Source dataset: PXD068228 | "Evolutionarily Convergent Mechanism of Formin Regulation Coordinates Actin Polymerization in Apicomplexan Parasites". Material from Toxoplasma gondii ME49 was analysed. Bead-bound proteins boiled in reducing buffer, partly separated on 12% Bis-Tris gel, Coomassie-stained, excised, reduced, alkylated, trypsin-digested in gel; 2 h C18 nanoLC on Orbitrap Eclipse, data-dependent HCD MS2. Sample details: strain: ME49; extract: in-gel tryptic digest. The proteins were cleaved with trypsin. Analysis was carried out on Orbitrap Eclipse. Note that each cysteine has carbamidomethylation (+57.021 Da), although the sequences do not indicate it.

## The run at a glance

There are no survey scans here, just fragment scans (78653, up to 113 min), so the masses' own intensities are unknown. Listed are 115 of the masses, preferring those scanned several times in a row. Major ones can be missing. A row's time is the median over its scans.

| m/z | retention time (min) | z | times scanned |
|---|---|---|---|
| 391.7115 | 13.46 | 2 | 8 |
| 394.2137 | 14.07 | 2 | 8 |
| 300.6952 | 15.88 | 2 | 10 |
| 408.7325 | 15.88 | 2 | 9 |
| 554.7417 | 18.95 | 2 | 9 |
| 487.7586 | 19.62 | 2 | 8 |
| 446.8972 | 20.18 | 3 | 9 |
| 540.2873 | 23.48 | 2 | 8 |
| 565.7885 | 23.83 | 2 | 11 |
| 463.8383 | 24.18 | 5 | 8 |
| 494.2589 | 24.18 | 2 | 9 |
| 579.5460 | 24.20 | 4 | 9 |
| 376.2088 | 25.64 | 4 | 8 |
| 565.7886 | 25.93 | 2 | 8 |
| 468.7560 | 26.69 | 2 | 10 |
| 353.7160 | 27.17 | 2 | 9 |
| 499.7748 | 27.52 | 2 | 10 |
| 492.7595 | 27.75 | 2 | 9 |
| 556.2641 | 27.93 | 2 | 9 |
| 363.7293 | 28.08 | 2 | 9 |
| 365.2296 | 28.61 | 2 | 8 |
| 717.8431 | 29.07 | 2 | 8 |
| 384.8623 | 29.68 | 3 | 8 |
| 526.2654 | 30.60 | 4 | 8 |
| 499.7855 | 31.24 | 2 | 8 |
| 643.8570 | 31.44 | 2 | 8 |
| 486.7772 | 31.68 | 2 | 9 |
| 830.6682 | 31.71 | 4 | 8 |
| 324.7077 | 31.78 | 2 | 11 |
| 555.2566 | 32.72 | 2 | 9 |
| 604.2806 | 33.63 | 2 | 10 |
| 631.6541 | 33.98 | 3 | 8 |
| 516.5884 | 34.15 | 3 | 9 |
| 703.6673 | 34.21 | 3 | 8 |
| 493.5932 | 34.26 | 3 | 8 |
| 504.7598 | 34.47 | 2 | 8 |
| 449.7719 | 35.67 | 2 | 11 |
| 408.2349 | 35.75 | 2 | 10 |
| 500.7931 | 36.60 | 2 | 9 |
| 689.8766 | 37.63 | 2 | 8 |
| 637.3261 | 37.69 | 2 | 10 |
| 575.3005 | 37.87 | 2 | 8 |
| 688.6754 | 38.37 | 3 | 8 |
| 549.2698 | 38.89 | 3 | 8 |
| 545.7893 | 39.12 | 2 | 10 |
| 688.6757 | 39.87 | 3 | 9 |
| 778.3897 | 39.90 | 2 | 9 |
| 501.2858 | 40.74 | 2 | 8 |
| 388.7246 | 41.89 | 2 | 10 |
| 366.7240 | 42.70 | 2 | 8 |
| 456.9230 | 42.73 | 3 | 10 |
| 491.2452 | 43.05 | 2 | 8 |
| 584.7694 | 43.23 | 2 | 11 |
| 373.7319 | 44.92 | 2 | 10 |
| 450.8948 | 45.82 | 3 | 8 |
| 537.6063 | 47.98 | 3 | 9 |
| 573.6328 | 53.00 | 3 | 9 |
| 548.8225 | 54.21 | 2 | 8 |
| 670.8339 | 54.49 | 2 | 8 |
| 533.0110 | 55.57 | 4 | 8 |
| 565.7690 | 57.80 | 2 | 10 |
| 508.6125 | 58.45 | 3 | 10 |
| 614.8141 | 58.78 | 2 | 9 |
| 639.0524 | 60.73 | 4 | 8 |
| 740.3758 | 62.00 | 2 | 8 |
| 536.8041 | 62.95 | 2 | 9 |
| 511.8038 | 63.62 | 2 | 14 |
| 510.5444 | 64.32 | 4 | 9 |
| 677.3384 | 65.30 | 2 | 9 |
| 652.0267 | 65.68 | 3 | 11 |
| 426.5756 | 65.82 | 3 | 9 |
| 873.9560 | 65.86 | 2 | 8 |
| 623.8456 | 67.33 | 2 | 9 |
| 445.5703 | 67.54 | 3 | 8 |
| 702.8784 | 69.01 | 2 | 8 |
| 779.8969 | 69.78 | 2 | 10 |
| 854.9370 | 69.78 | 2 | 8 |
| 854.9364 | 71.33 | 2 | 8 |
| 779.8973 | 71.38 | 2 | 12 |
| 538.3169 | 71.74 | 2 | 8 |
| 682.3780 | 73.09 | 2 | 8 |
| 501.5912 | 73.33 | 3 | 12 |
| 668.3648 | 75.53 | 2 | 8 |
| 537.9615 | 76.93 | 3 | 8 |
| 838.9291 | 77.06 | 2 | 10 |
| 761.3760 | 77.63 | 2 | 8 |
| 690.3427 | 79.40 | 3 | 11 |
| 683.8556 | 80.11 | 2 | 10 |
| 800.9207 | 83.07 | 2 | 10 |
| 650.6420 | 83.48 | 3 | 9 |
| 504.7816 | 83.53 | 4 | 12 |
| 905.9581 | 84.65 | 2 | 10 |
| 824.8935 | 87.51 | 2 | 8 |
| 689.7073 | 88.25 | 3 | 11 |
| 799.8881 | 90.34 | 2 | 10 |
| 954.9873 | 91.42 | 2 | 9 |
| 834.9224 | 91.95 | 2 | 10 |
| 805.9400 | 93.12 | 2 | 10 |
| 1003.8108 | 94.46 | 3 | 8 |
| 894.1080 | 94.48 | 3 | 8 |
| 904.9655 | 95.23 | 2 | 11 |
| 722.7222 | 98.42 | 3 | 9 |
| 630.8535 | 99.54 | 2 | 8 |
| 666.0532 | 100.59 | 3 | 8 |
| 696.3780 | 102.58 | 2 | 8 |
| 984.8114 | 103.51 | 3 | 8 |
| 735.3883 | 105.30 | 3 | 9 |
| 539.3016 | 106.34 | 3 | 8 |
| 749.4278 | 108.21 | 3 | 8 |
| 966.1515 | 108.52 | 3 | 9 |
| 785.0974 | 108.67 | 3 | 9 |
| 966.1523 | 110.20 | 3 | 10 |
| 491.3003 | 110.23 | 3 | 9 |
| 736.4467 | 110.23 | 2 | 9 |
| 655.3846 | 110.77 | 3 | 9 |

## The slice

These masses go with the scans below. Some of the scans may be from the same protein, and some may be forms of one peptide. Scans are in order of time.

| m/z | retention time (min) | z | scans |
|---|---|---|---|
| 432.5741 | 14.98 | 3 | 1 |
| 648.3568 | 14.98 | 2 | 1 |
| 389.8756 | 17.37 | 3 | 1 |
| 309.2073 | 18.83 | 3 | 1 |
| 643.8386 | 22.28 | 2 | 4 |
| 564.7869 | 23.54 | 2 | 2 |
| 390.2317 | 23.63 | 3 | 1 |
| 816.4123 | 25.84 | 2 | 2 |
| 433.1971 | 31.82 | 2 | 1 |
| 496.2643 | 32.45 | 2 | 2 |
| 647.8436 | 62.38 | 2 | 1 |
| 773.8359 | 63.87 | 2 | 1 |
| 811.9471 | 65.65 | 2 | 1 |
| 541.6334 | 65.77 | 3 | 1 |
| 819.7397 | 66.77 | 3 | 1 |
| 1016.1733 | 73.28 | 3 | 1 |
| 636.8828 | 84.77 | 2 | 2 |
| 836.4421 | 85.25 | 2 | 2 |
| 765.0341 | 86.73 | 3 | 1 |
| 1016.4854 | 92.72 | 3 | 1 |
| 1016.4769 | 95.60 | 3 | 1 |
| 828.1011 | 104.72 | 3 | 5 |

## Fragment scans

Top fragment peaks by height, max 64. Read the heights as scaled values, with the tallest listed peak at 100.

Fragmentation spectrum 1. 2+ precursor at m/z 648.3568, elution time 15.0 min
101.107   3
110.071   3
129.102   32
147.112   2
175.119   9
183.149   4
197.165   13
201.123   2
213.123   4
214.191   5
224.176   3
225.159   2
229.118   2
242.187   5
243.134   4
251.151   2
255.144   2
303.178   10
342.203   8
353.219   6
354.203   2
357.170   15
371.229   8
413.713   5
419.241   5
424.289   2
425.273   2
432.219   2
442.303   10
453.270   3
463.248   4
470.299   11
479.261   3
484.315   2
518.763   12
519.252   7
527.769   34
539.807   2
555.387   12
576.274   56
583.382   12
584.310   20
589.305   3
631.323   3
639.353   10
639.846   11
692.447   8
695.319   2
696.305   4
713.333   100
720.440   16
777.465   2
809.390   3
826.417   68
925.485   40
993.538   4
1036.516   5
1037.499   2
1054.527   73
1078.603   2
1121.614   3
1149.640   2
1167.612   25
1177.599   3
Suggested sequence: KIEVIHGSEGAR [confident, 99%]
From: SAG-related sequence SRS44 (SRS44, S8EZL1)
Explained peaks:
  713.333 y7
  1054.527 y10
  826.417 y8
  576.274 y6
  925.485 y9
  527.769 y10(2+)
  1167.612 y11
  584.310 y11(2+)
  720.440 b6
  357.170 y7(2+)
  583.382 b5
  555.387 a5
  518.763 y10-H2O(2+)
  639.846 prec-NH3(2+)
  470.299 b4
  442.303 a4
  639.353 prec-H2O(2+)
  303.178 y3
  175.119 y1
  342.203 internal-IEV
  371.229 b3
  692.447 a6
  519.252 y5
  353.219 b3-H2O
  214.191 a2
  413.713 y8(2+)
  242.187 b2
  1036.516 y10-H2O
  243.134 internal-IE
  463.248 y9(2+)
  993.538 b9
  696.305 y7-NH3
  809.390 y8-NH3
  101.107 a1
  224.176 b2-H2O
  110.071 imm H
  453.270 b4-NH3
  479.261 internal-EVIH
  777.465 b7
  229.118 internal-EV
  1037.499 y10-NH3
  354.203 b3-NH3
  432.219 y4
  251.151 internal-IH
  695.319 y7-H2O
  201.123 internal-EV-CO
  225.159 b2-NH3

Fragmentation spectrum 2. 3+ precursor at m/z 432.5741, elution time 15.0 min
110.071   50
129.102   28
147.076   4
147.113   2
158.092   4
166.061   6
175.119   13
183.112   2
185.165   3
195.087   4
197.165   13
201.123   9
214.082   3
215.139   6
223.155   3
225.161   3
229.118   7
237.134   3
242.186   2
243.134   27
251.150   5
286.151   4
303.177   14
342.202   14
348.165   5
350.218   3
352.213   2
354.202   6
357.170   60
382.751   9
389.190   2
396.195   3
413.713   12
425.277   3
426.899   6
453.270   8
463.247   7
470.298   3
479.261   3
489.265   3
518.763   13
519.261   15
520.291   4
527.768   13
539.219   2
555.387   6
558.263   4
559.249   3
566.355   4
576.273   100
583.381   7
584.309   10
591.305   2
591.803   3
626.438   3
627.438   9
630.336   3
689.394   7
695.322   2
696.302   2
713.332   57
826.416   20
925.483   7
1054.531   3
Same neutral mass as scan 1, in a different charge state and at about the same time. The peaks in common include scan 1's y7(2+), y8, y8(2+), y9, y9(2+), y10, y10(2+) and y11(2+).
Suggested sequence: KIEVIHGSEGAR [confident, 99%]
From: SAG-related sequence SRS44 (SRS44, S8EZL1)
Explained peaks:
  576.273 y6
  357.170 y7(2+)
  713.332 y7
  110.071 imm H
  243.134 internal-IE
  826.416 y8
  519.261 y10-H2O(2+) M+1
  342.202 internal-IEV
  303.177 y3
  527.768 y10(2+)
  518.763 y10-H2O(2+)
  175.119 y1
  413.713 y8(2+)
  584.309 y11(2+)
  201.123 internal-EV-CO
  453.270 b4-NH3
  463.247 y9(2+)
  583.381 b5
  229.118 internal-EV
  925.483 y9
  215.139 internal-IE-CO
  426.899 prec-NH3(3+)
  354.202 b3-NH3
  555.387 a5
  348.165 y7-H2O(2+)
  251.150 internal-IH
  158.092 y1-NH3
  566.355 b5-NH3
  558.263 y6-H2O
  286.151 y3-NH3
  195.087 internal-HG
  470.298 b4
  223.155 internal-IH-CO
  559.249 y6-NH3
  350.218 internal-VIH
  479.261 internal-EVIH
  1054.531 y10
  225.161 b2-NH3
  352.213 b6-NH3(2+)
  696.302 y7-NH3
  242.186 b2
  695.322 y7-H2O

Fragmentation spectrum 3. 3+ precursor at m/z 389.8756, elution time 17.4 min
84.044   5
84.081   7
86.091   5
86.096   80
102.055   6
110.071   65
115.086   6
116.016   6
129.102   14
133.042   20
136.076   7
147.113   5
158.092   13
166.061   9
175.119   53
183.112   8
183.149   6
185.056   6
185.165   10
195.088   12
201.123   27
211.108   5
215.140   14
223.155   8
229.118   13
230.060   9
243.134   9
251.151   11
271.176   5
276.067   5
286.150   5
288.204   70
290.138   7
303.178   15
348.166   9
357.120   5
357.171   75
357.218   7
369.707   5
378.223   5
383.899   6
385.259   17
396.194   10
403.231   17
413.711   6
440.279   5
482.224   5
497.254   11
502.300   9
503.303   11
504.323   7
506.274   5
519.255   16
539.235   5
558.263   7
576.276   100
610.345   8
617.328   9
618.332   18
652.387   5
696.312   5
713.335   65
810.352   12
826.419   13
Against scan 1, this peptide measures about 128.09 Da lighter. Recurring here: that scan's y1, y3, y5, y6, y7, y7(2+), y8 and y8(2+). Shifted by that mass: that scan's b3 to 243.134 (b2 here).
Suggested sequence: IEVIHGSEGAR [confident, 99%]
From: SAG-related sequence SRS44 (SRS44, S8EZL1)
Explained peaks:
  576.276 y6
  86.096 imm L/I
  357.171 y7(2+)
  110.071 imm H
  713.335 y7
  175.119 y1
  201.123 internal-EV-CO
  519.255 y5
  303.178 y3
  215.140 a2
  229.118 internal-EV
  158.092 y1-NH3
  826.419 y8
  195.088 internal-HG
  251.151 internal-IH
  497.254 b10(2+)
  348.166 y7-H2O(2+)
  243.134 b2
  223.155 internal-IH-CO
  558.263 y6-H2O
  102.055 imm E
  413.711 y8(2+)
  84.044 imm E-H2O
  211.108 internal-EV-H2O
  286.150 y3-NH3
  696.312 y7-NH3

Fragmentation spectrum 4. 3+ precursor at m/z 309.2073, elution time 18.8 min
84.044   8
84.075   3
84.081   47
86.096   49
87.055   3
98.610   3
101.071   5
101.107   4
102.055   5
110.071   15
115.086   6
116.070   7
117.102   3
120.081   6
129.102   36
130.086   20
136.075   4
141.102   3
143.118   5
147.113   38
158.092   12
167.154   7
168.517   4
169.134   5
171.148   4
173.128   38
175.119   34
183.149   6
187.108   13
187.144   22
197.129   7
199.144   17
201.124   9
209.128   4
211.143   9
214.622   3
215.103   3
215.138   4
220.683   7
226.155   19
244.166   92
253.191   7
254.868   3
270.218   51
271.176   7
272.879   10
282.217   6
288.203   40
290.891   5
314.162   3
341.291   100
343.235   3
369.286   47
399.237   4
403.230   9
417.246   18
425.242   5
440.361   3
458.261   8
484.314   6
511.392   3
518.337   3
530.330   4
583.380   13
Suggested sequence: VK[Trimethyl]VVDVPK [probable, 90%]
From: Alveolin domain containing intermediate filament IMC15 (ALV5, A0A125YIK3)
Explained peaks:
  341.291 a3
  244.166 y2
  270.218 b2
  369.286 b3
  84.081 imm K-NH3
  147.113 y1
  129.102 y1-H2O
  130.086 y1-NH3
  226.155 y2-H2O
  583.380 b5
  458.261 y4
  253.191 b2-NH3
  484.314 internal-K[Trimethyl]VVD
  101.107 imm K
  343.235 y3

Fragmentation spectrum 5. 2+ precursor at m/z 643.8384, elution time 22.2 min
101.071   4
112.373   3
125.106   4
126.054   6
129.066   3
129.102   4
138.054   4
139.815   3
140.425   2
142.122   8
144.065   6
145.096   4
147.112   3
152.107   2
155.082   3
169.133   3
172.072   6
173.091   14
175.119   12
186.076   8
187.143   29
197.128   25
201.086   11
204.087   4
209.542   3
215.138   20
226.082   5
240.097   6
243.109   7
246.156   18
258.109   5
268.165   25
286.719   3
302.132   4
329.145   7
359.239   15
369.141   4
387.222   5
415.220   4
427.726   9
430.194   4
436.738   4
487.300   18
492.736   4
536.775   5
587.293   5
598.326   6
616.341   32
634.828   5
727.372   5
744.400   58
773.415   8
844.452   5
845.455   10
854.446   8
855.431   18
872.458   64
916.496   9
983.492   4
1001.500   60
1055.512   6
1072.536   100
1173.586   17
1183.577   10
Suggested sequence: LTAEQQEQLAR [confident, 99%]
From: Alveolin domain containing intermediate filament IMC15 (ALV5, A0A125YIK3)
Explained peaks:
  1072.536 y9
  872.458 y7
  1001.500 y8
  744.400 y6
  616.341 y5
  187.143 a2
  268.165 b3-H2O
  197.128 b2-H2O
  215.138 b2
  487.300 y4
  246.156 y2
  855.431 y7-NH3
  1173.586 y10
  359.239 y3
  173.091 internal-TA
  175.119 y1
  201.086 internal-AE
  427.726 y7-H2O(2+)
  854.446 y7-H2O
  329.145 internal-AEQ
  598.326 y5-H2O
  1055.512 y9-NH3
  240.097 internal-EQ-H2O
  258.109 internal-EQ
  634.828 prec-H2O(2+)
  536.775 y9(2+)
  727.372 y6-NH3
  587.293 y10(2+)
  387.222 a4
  492.736 y8-NH3(2+)
  430.194 internal-TAEQ
  302.132 internal-TAE
  983.492 y8-H2O
  415.220 b4
  145.096 internal-TA-CO
  101.071 imm Q
  155.082 internal-TA-H2O

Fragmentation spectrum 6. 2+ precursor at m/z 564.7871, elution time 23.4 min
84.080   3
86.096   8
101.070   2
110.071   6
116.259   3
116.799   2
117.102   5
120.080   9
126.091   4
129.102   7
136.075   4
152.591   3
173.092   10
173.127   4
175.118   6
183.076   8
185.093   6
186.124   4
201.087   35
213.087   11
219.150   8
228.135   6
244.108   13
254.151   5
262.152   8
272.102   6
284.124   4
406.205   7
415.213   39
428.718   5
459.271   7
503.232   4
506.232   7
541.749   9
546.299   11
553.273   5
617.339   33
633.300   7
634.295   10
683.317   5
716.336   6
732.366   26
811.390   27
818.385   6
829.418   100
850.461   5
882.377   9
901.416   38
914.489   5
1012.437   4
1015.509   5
Suggested sequence: EAVPDASANVR [confident, 99%]
From: Alveolin domain containing intermediate filament IMC15 (ALV5, A0A125YIK3)
Explained peaks:
  829.418 y8
  415.213 y8(2+)
  201.087 b2
  617.339 y6
  732.366 y7
  213.087 internal-PD
  546.299 y5
  173.092 a2
  183.076 b2-H2O
  406.205 y8-H2O(2+)
  459.271 y4
  175.118 y1
  185.093 internal-PD-CO
  284.124 internal-PDA
Looks chimeric with: VQGGAYGSSFR/2 at m/z 564.78, with b2 228.135, y5 553.273, b7 633.300, y6 716.336, y9 901.416

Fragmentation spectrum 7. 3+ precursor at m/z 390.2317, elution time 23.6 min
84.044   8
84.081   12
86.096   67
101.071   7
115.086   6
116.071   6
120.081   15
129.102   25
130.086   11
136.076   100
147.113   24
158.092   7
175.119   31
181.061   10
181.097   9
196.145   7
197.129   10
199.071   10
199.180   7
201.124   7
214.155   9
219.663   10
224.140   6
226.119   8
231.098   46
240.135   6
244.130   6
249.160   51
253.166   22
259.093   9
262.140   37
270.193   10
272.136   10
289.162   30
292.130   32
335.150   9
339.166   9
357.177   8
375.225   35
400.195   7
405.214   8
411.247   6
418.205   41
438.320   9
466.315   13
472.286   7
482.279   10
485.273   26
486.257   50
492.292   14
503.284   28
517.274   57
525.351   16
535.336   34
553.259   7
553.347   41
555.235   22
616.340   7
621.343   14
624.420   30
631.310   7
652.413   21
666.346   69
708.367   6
Suggested sequence: LRPVSVVENR [confident, 99%]
From: Alveolin domain containing intermediate filament IMC15 (ALV5, A0A125YIK3)
Explained peaks:
  86.096 imm L/I
  517.274 y4
  418.205 y3
  553.347 b5
  535.336 b5-H2O
  175.119 y1
  289.162 y2
  624.420 a6
  253.166 b2-NH3
  652.413 b6
  525.351 a5
  466.315 b4
  272.136 y2-NH3
  270.193 b2
  438.320 a4
  84.044 imm E-H2O
  158.092 y1-NH3
  400.195 y3-H2O
  616.340 y5

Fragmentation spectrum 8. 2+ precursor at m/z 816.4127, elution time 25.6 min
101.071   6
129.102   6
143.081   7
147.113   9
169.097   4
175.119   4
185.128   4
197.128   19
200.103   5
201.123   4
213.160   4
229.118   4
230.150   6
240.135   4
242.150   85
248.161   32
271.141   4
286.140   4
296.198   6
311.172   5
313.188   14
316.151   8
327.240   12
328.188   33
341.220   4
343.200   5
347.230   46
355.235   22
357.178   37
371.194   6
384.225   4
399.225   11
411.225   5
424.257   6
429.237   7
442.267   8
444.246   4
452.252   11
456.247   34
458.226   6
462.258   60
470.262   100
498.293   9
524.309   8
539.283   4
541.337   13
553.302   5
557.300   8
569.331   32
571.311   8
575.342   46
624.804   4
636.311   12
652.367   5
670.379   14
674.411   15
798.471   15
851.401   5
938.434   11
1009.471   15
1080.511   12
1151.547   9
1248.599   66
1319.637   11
Suggested sequence: IAQAPAAASSQPNYSR [confident, 99%]
From: Alveolin domain containing intermediate filament IMC15 (ALV5, A0A125YIK3)
Explained peaks:
  1248.599 y12
  1009.471 y9
  313.188 b3
  1080.511 y10
  636.311 y5
  938.434 y8
  1319.637 y13
  1151.547 y11
  101.071 imm Q
  851.401 y7
  624.804 y12(2+)
  185.128 b2
  384.225 b4
  175.119 y1

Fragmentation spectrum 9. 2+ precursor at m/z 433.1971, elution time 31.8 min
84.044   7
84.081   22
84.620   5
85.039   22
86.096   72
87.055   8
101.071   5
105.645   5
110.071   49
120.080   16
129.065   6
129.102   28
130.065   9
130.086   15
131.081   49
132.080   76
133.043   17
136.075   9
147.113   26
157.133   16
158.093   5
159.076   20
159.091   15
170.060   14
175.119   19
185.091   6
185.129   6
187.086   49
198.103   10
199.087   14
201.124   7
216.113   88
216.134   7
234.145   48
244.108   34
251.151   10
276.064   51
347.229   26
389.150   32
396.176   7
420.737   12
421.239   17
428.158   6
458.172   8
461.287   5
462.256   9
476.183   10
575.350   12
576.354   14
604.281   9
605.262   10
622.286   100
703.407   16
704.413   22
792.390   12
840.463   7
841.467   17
Suggested sequence: GWCDLSK [confident, 99%]
From: SAG-related sequence SRS44 (SRS44, S8EZL1)
Explained peaks:
  622.286 y5
  216.113 a2
  86.096 imm L/I
  234.145 y2
  244.108 b2
  389.150 internal-CDL
  129.102 y1-H2O
  347.229 y3
  147.113 y1
  84.081 imm K-NH3
  133.043 imm C(cam)
  130.086 y1-NH3
  159.091 imm W
  476.183 internal-CDLS
  605.262 y5-NH3
  604.281 y5-H2O
  462.256 y4
  216.134 y2-H2O
  396.176 y6-NH3(2+)

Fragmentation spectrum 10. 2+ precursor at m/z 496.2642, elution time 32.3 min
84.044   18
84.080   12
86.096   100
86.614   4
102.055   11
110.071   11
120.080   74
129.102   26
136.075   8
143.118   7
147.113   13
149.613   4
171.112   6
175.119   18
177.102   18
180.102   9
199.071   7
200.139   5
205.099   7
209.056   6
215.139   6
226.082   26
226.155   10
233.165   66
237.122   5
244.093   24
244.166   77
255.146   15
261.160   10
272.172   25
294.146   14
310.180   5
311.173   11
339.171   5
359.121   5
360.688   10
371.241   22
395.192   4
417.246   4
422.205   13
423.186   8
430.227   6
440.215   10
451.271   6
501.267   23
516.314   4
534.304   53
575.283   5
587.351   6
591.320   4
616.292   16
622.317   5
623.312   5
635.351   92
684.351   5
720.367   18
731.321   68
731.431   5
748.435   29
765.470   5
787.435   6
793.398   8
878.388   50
Suggested sequence: ENITYVPR [confident, 99%]
From: Alveolin domain containing intermediate filament IMC15 (ALV5, A0A125YIK3)
Explained peaks:
  86.096 imm L/I
  635.351 y5
  534.304 y4
  748.435 y6
  226.082 b2-H2O
  272.172 y2
  244.093 b2
  371.241 y3
  84.044 imm E-H2O
  175.119 y1
  255.146 y2-NH3
  102.055 a1
  440.215 b4-H2O
  136.075 imm Y

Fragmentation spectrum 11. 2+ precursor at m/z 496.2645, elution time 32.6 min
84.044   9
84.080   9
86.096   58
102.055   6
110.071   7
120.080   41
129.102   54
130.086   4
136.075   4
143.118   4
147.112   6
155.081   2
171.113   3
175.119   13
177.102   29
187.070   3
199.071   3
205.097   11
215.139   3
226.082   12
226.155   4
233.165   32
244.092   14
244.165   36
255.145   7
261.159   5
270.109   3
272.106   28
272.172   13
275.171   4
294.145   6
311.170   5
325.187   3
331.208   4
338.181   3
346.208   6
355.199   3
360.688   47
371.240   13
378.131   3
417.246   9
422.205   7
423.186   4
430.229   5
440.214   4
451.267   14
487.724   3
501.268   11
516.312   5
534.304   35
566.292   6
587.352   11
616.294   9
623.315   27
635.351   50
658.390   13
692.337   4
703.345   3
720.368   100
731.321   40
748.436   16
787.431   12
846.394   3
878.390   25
Same precursor as scan 10 and at about the same time. Recurring here: that scan's b2, y1, y2, y3, y4, y5 and y6.
Suggested sequence: ENITYVPR [confident, 99%]
From: Alveolin domain containing intermediate filament IMC15 (ALV5, A0A125YIK3)
Explained peaks:
  86.096 imm L/I
  635.351 y5
  534.304 y4
  748.436 y6
  244.092 b2
  175.119 y1
  272.172 y2
  371.240 y3
  226.082 b2-H2O
  84.044 imm E-H2O
  255.145 y2-NH3
  102.055 a1
  136.075 imm Y
  440.214 b4-H2O

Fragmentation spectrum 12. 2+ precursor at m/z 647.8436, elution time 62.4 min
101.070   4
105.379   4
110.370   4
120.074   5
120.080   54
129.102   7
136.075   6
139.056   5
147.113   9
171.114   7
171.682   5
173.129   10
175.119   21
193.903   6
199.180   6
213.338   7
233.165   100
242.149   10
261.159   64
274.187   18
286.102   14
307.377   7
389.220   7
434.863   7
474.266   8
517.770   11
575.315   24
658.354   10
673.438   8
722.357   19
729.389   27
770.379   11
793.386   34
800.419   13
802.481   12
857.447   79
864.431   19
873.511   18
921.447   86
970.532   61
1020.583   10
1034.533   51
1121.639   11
Suggested sequence: FLLGAAM[Oxidation]TAEVR [confident, 99%]
From: SAG-related sequence SRS44 (SRS44, S8EZL1)
Explained peaks:
  233.165 a2
  921.447 y9
  857.447 y9-CH4SO
  261.159 b2
  970.532 y10-CH4SO
  120.080 imm F
  1034.533 y10
  793.386 y7
  729.389 y7-CH4SO
  575.315 y5
  175.119 y1
  722.357 y6
  864.431 y8
  274.187 y2
  517.770 y10(2+)
  242.149 internal-LGA
  658.354 y6-CH4SO
  474.266 y4
  171.114 internal-LG
Looks chimeric with: DSTVAEGCTFAESAVIKR/3 at m/z 647.65, with y6 673.438, y7 802.481, y8 873.511, y9 1020.583, y10 1121.639

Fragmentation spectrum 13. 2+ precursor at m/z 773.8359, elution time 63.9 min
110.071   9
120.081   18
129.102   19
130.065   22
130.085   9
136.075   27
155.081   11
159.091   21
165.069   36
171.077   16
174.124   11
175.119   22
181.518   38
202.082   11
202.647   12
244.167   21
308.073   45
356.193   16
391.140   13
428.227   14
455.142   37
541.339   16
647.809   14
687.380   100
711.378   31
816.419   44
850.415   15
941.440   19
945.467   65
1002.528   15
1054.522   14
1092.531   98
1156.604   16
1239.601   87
Suggested sequence: M[Oxidation]CFFEEPSQSLR [confident, 99%]
From: Alveolin domain containing intermediate filament IMC15 (ALV5, A0A125YIK3)
Explained peaks:
  687.380 y6
  1092.531 y9
  1239.601 y10
  945.467 y8
  308.073 b2
  816.419 y7
  455.142 b3
  175.119 y1
  120.081 imm F

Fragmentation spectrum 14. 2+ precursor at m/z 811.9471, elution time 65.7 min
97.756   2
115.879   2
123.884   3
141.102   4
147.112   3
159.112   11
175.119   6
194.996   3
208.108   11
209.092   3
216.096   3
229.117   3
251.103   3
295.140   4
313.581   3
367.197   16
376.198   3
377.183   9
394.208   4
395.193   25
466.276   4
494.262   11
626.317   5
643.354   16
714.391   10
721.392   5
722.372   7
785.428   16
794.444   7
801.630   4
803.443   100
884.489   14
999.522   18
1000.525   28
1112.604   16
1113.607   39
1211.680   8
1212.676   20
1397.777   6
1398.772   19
Suggested sequence: QPSVVLDVAAPGQSVR [confident, 99%]
From: SAG-related sequence SRS44 (SRS44, S8EZL1)
Explained peaks:
  395.193 b4-NH3
  999.522 y10
  785.428 y8
  1112.604 y11
  643.354 y6
  884.489 y9
  494.262 b5-NH3
  208.108 b2-H2O
  714.391 y7
  1211.680 y12
  722.372 b7-NH3
  1397.777 y14
  175.119 y1
  721.392 b7-H2O
  394.208 b4-H2O
  295.140 b3-H2O
  216.096 internal-QS
  229.117 internal-LD
  209.092 b2-NH3

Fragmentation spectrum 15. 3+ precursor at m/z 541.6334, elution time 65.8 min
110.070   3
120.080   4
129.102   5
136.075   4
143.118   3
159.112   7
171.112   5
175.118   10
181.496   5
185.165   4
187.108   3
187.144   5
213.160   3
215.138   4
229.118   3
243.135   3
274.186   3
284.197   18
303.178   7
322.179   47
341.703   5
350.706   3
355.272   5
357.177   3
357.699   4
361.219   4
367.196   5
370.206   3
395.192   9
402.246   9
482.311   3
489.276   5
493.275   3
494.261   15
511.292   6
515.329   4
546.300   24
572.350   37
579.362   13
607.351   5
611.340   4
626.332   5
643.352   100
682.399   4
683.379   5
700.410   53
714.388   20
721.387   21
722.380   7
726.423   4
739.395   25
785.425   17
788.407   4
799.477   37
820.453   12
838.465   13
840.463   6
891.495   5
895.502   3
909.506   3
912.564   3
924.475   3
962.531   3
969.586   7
Same neutral mass as scan 14, in a different charge state and at about the same time. Shared peaks include that scan's y1, y6, y7 and y8.
Suggested sequence: QPSVVLDVAAPGQSVR [confident, 99%]
From: SAG-related sequence SRS44 (SRS44, S8EZL1)
Explained peaks:
  643.352 y6
  322.179 y6(2+)
  739.395 b7
  546.300 y5
  721.387 b7-H2O
  714.388 y7
  785.425 y8
  494.261 b5-NH3
  838.465 b8
  820.453 b8-H2O
  175.118 y1
  395.192 b4-NH3
  722.380 b7-NH3
  159.112 internal-SV-CO
  511.292 b5
  607.351 b6-NH3
  891.495 b9-H2O
  171.112 internal-VA
  626.332 y6-NH3
  489.276 y4
  361.219 y3
  185.165 internal-VL-CO
  357.699 y7(2+)
  611.340 internal-PSVVLD
  143.118 internal-VA-CO
  909.506 b9
  357.177 internal-DVAA
  229.118 internal-LD
  213.160 internal-VL
  187.108 internal-SV
  493.275 b5-H2O
  274.186 y2
  962.531 b10-H2O

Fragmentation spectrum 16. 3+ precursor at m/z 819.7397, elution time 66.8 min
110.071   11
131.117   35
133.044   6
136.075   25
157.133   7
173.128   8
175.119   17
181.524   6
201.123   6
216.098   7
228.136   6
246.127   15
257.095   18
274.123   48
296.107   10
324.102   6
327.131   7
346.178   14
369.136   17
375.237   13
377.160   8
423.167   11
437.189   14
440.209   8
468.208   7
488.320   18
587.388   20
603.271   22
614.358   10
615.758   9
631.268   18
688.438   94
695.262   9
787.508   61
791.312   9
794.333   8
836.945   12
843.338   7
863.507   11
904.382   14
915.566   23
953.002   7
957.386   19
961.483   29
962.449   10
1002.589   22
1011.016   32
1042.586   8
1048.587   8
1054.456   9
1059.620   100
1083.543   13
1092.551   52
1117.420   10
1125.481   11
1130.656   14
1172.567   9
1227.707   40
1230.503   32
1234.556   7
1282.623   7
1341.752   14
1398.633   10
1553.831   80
Suggested sequence: LCYVCAHPDNPAGSQVTVITVR [confident, 99%]
From: SAG-related sequence SRS44 (SRS44, S8EZL1)
Explained peaks:
  1059.620 y10
  688.438 y6
  1553.831 y15
  787.508 y7
  1092.551 y20(2+)
  274.123 b2
  1227.707 y12
  1011.016 y19(2+)
  1230.503 b10
  961.483 y18(2+)
  136.075 imm Y
  915.566 y8
  1002.589 y9
  587.388 y5
  488.320 y4
  175.119 y1
  369.136 internal-CAH
  246.127 a2
  1341.752 y13
  437.189 b3
  1130.656 y11
  904.382 b7
  375.237 y3
  1083.543 y20-H2O(2+)
  836.945 y16-H2O(2+)
  423.167 internal-CYV
  110.071 imm H
  614.358 y12(2+)
  296.107 internal-CY-CO
  1172.567 y21(2+)
  615.758 b10(2+)
  1042.586 y10-NH3
  173.128 internal-VT-CO
  216.098 internal-SQ
  327.131 internal-PDN
  324.102 internal-CY
  228.136 internal-QV
  133.044 imm C(cam)
  201.123 internal-VT

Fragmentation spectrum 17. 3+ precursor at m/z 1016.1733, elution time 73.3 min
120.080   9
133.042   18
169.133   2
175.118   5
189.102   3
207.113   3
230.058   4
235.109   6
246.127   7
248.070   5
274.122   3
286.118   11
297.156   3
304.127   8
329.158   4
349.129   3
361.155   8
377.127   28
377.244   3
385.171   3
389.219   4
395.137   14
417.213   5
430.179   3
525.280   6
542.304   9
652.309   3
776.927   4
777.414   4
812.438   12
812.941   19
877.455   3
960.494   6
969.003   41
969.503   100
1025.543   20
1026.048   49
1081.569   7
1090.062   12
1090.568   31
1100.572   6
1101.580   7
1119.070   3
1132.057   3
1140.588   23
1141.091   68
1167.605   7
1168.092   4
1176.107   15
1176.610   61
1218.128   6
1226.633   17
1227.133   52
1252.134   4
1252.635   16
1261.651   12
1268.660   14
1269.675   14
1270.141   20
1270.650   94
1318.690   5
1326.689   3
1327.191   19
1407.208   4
Suggested sequence: FSCLSTATELPSEAGARPAPAQVYPVNGR [confident, 99%]
From: SAG-related sequence SRS44 (SRS44, S8EZL1)
Explained peaks:
  969.003 y19(2+)
  377.127 b3-H2O
  1140.588 y22(2+)
  1270.141 y25(2+)
  1025.543 y20(2+)
  812.941 y16(2+) M+1
  133.042 imm C(cam)
  1226.633 y24(2+)
  1176.107 y23(2+)
  395.137 b3
  1268.660 y12
  1090.062 y21(2+)
  812.438 y16(2+)
  120.080 imm F
  542.304 y5
  361.155 internal-SCL
  1167.605 y23-NH3(2+)
  1101.580 y10 M+1
  1218.128 y24-NH3(2+)
  960.494 y19-NH3(2+)
  525.280 y5-NH3
  1100.572 y10
  235.109 b2
  175.118 y1
  776.927 y15(2+)
  329.158 y3-NH3
  207.113 a2
  1326.689 y26(2+)
  385.171 internal-PSEA
  297.156 internal-PAQ

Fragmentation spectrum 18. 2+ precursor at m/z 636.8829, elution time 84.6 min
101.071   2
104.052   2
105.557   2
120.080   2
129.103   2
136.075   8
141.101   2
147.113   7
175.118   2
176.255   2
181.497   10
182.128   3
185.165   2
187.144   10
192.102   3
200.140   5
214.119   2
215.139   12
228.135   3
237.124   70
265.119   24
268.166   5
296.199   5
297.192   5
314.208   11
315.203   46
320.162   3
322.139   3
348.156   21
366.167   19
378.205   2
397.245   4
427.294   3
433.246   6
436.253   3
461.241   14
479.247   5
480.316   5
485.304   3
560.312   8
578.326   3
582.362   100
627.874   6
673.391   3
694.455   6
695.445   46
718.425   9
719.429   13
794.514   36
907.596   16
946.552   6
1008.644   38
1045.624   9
Suggested sequence: TYTLVIPGLPAK [confident, 99%]
From: SAG-related sequence SRS44 (SRS44, S8EZL1)
Explained peaks:
  582.362 y6
  237.124 a2
  695.445 y7
  315.203 y3
  1008.644 y10
  794.514 y8
  265.119 b2
  348.156 b3-H2O
  366.167 b3
  907.596 y9
  461.241 b4-H2O
  215.139 internal-TL
  314.208 internal-TLV
  187.144 internal-TL-CO
  560.312 b5-H2O
  136.075 imm Y
  147.113 y1
  627.874 prec-H2O(2+)
  268.166 internal-IPG
  479.247 b4
  200.140 y2-H2O
  297.192 y3-H2O
  296.199 internal-TLV-H2O
  427.294 internal-TLVI
  436.253 internal-PGLPA
  485.304 y5
  673.391 b6-H2O
  378.205 internal-YTL
  129.103 y1-H2O

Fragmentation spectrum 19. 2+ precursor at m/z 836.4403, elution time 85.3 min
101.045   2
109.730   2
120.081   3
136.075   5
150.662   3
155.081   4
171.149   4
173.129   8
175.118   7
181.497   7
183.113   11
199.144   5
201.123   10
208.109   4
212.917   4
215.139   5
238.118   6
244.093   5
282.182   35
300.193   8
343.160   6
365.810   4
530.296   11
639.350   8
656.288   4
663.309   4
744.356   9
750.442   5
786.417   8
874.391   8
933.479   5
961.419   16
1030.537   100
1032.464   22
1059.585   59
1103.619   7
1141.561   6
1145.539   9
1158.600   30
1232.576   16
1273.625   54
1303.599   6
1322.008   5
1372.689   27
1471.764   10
Suggested sequence: VTVVDQPFFVTTYR [confident, 99%]
From: Alveolin domain containing intermediate filament IMC15 (ALV5, A0A125YIK3)
Explained peaks:
  1030.537 y8
  1273.625 y10
  282.182 b3-H2O
  1158.600 y9
  1372.689 y11
  183.113 b2-H2O
  201.123 b2
  1471.764 y12
  173.129 a2
  300.193 b3
  786.417 y6
  639.350 y5
  175.118 y1
  1141.561 y9-NH3
  343.160 internal-VDQ
  933.479 y7
  136.075 imm Y
  199.144 internal-VV
  244.093 internal-DQ
  171.149 internal-VV-CO
  120.081 imm F

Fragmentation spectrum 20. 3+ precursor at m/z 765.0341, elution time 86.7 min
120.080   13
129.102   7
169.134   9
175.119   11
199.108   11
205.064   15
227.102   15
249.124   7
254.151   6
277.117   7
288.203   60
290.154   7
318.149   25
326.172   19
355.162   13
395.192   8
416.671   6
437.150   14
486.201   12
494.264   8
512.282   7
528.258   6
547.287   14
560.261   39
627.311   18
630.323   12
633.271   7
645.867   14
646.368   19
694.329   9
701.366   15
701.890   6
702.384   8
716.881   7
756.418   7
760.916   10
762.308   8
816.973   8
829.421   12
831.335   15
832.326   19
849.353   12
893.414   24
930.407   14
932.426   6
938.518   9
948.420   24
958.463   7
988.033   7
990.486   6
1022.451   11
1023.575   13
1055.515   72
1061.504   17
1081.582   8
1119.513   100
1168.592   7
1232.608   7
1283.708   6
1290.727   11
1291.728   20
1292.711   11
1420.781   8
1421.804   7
Suggested sequence: FECPVESVLLPEQAM[Oxidation]SGDIR [confident, 99%]
From: SAG-related sequence SRS44 (SRS44, S8EZL1)
Explained peaks:
  1119.513 y10
  1055.515 y10-CH4SO
  288.203 y2
  560.261 y10(2+)
  893.414 y8
  948.420 b8
  326.172 internal-PVE
  1061.504 b9
  227.102 internal-PE
  831.335 b7-H2O
  547.287 y5
  437.150 b3
  930.407 b8-H2O
  120.080 imm F
  355.162 internal-PEQ
  829.421 y8-CH4SO
  486.201 internal-ECPV
  849.353 b7
  630.323 y6-CH4SO
  1022.451 y9
  199.108 internal-PE-CO
  175.119 y1
  694.329 y6
  762.308 b6
  1232.608 y11
  633.271 b5
  277.117 b2
  249.124 a2
  1168.592 y11-CH4SO
  958.463 y9-CH4SO
  528.258 y10-CH4SO(2+)

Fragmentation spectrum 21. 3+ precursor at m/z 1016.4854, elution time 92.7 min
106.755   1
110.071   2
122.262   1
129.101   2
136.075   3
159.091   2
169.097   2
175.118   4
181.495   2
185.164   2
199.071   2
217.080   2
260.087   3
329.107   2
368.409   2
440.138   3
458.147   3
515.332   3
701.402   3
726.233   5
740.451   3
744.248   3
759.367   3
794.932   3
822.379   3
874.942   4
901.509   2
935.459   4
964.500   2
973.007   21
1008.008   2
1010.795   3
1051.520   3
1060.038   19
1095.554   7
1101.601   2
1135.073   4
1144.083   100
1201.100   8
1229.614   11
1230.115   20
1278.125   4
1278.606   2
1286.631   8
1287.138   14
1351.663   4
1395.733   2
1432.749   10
Suggested sequence: SGDSENGNPASSPVCRPSFSLEAWALGVR [confident, 99%]
From: SAG-related sequence SRS44 (SRS44, S8EZL1)
Explained peaks:
  1144.083 y21(2+)
  973.007 y17(2+)
  1230.115 y23(2+) M+1
  1060.038 y19(2+)
  1287.138 y24(2+) M+1
  1229.614 y23(2+)
  1432.749 y13
  1201.100 y22(2+)
  1286.631 y24(2+)
  1095.554 y20(2+)
  175.118 y1
  1135.073 y21-H2O(2+)
  1278.125 y24-NH3(2+)
  874.942 y15(2+)
  458.147 b5-H2O
  1010.795 prec-NH3(3+)
  744.248 b8-NH3
  260.087 b3
  515.332 y5
  1051.520 y19-NH3(2+)
  701.402 y6
  794.932 y14(2+)
  964.500 y17-NH3(2+)
  1008.008 y18-NH3(2+)
  217.080 internal-SE
  1101.601 y10
  329.107 b4-H2O
  199.071 internal-SE-H2O
  159.091 imm W
  169.097 internal-PA

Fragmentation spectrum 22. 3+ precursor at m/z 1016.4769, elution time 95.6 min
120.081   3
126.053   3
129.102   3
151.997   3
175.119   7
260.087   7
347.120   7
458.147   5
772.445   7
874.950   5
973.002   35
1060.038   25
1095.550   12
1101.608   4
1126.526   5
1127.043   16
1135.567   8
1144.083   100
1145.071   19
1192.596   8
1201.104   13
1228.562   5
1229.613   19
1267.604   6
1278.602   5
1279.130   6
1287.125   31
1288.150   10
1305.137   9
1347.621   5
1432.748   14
The same precursor as scan 21, but 3 min later. Recurring here: that scan's y13, y15(2+), y17(2+), y19(2+), y20(2+), y21(2+), y22(2+) and y23(2+).
Suggested sequence: SGDSENGNPASSPVCRPSFSLEAWALGVR [probable, 90%]
From: SAG-related sequence SRS44 (SRS44, S8EZL1)
Explained peaks:
  1144.083 y21(2+)
  973.002 y17(2+)
  1060.038 y19(2+)
  1229.613 y23(2+)
  1432.748 y13
  1201.104 y22(2+)
  1095.550 y20(2+)
  1135.567 y21-NH3(2+)
  1192.596 y22-NH3(2+)
  347.120 b4
  772.445 y7
  175.119 y1
  260.087 b3
  458.147 b5-H2O
  874.950 y15(2+)
  1101.608 y10
  120.081 imm F

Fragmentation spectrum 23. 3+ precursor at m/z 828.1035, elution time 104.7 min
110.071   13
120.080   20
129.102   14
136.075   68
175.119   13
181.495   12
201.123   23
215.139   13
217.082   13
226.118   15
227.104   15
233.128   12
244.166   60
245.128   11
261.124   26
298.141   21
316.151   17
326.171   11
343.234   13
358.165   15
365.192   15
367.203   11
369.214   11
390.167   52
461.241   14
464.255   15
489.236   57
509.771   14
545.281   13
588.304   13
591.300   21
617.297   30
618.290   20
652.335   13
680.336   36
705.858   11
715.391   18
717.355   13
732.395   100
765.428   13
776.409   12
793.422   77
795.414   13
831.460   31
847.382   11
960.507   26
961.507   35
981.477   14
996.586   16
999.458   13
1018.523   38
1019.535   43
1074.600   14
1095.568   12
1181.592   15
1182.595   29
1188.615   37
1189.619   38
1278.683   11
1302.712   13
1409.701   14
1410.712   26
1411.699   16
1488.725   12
Suggested sequence: DTVINHIPQYLDIEVPYEVPK [confident, 99%]
From: Alveolin domain containing intermediate filament IMC15 (ALV5, A0A125YIK3)
Explained peaks:
  732.395 y6
  793.422 b7
  136.075 imm Y
  244.166 y2
  489.236 internal-EVPY
  390.167 internal-PYE
  1019.535 b9 M+1
  1189.619 y10 M+1
  1018.523 b9
  1188.615 y10
  680.336 b6
  961.507 y16-H2O(2+)
  831.460 y7
  617.297 internal-PQYLD
  261.124 internal-PY
  960.507 y8
  201.123 internal-TV
  298.141 b3-H2O
  591.300 b10(2+)
  316.151 b3
  1181.592 b10
  226.118 internal-PQ
  365.192 internal-INH
  129.102 y1-H2O
  1409.701 b12
  509.771 b9(2+)
  217.082 b2
  765.428 a7
  110.071 imm H
  343.234 y3
  233.128 internal-PY-CO
  326.171 internal-EVP

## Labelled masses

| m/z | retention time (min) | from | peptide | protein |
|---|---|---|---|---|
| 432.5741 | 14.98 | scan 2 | KIEVIHGSEGAR | SRS44 |
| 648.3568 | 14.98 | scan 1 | KIEVIHGSEGAR | SRS44 |
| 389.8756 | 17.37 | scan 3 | IEVIHGSEGAR | SRS44 |
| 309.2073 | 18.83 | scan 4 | VK[Trimethyl]VVDVPK | ALV5 |
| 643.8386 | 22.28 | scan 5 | LTAEQQEQLAR | ALV5 |
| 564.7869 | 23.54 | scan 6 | EAVPDASANVR | ALV5 |
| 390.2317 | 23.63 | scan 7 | LRPVSVVENR | ALV5 |
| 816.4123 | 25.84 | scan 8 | IAQAPAAASSQPNYSR | ALV5 |
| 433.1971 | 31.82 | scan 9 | GWCDLSK | SRS44 |
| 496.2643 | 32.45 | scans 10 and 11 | ENITYVPR | ALV5 |
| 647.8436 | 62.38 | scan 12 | FLLGAAM[Oxidation]TAEVR | SRS44 |
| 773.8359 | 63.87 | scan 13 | M[Oxidation]CFFEEPSQSLR | ALV5 |
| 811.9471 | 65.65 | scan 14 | QPSVVLDVAAPGQSVR | SRS44 |
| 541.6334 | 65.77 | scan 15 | QPSVVLDVAAPGQSVR | SRS44 |
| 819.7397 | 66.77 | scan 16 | LCYVCAHPDNPAGSQVTVITVR | SRS44 |
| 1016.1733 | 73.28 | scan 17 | FSCLSTATELPSEAGARPAPAQVYPVNGR | SRS44 |
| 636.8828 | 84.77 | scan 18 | TYTLVIPGLPAK | SRS44 |
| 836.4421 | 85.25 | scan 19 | VTVVDQPFFVTTYR | ALV5 |
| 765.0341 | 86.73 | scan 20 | FECPVESVLLPEQAM[Oxidation]SGDIR | SRS44 |
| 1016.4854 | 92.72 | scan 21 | SGDSENGNPASSPVCRPSFSLEAWALGVR | SRS44 |
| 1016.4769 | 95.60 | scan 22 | SGDSENGNPASSPVCRPSFSLEAWALGVR | SRS44 |
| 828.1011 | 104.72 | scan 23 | DTVINHIPQYLDIEVPYEVPK | ALV5 |

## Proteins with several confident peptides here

- Scans 1, 2, 3, 9, 12, 14, 15, 16, 17, 18, 20, 21 and 22: 10 peptides of SAG-related sequence SRS44 (SRS44, S8EZL1). These scans cover residues 100-131, 176-187, 191-212, 214-294 and 302-313 of its 2451 residues.
- Scans 4, 5, 6, 7, 8, 10, 11, 13, 19 and 23: 9 peptides of Alveolin domain containing intermediate filament IMC15 (ALV5, A0A125YIK3). These scans cover residues 13-23, 111-122, 290-305, 332-341, 409-416, 453-460, 502-536 and 603-613 of its 692 residues.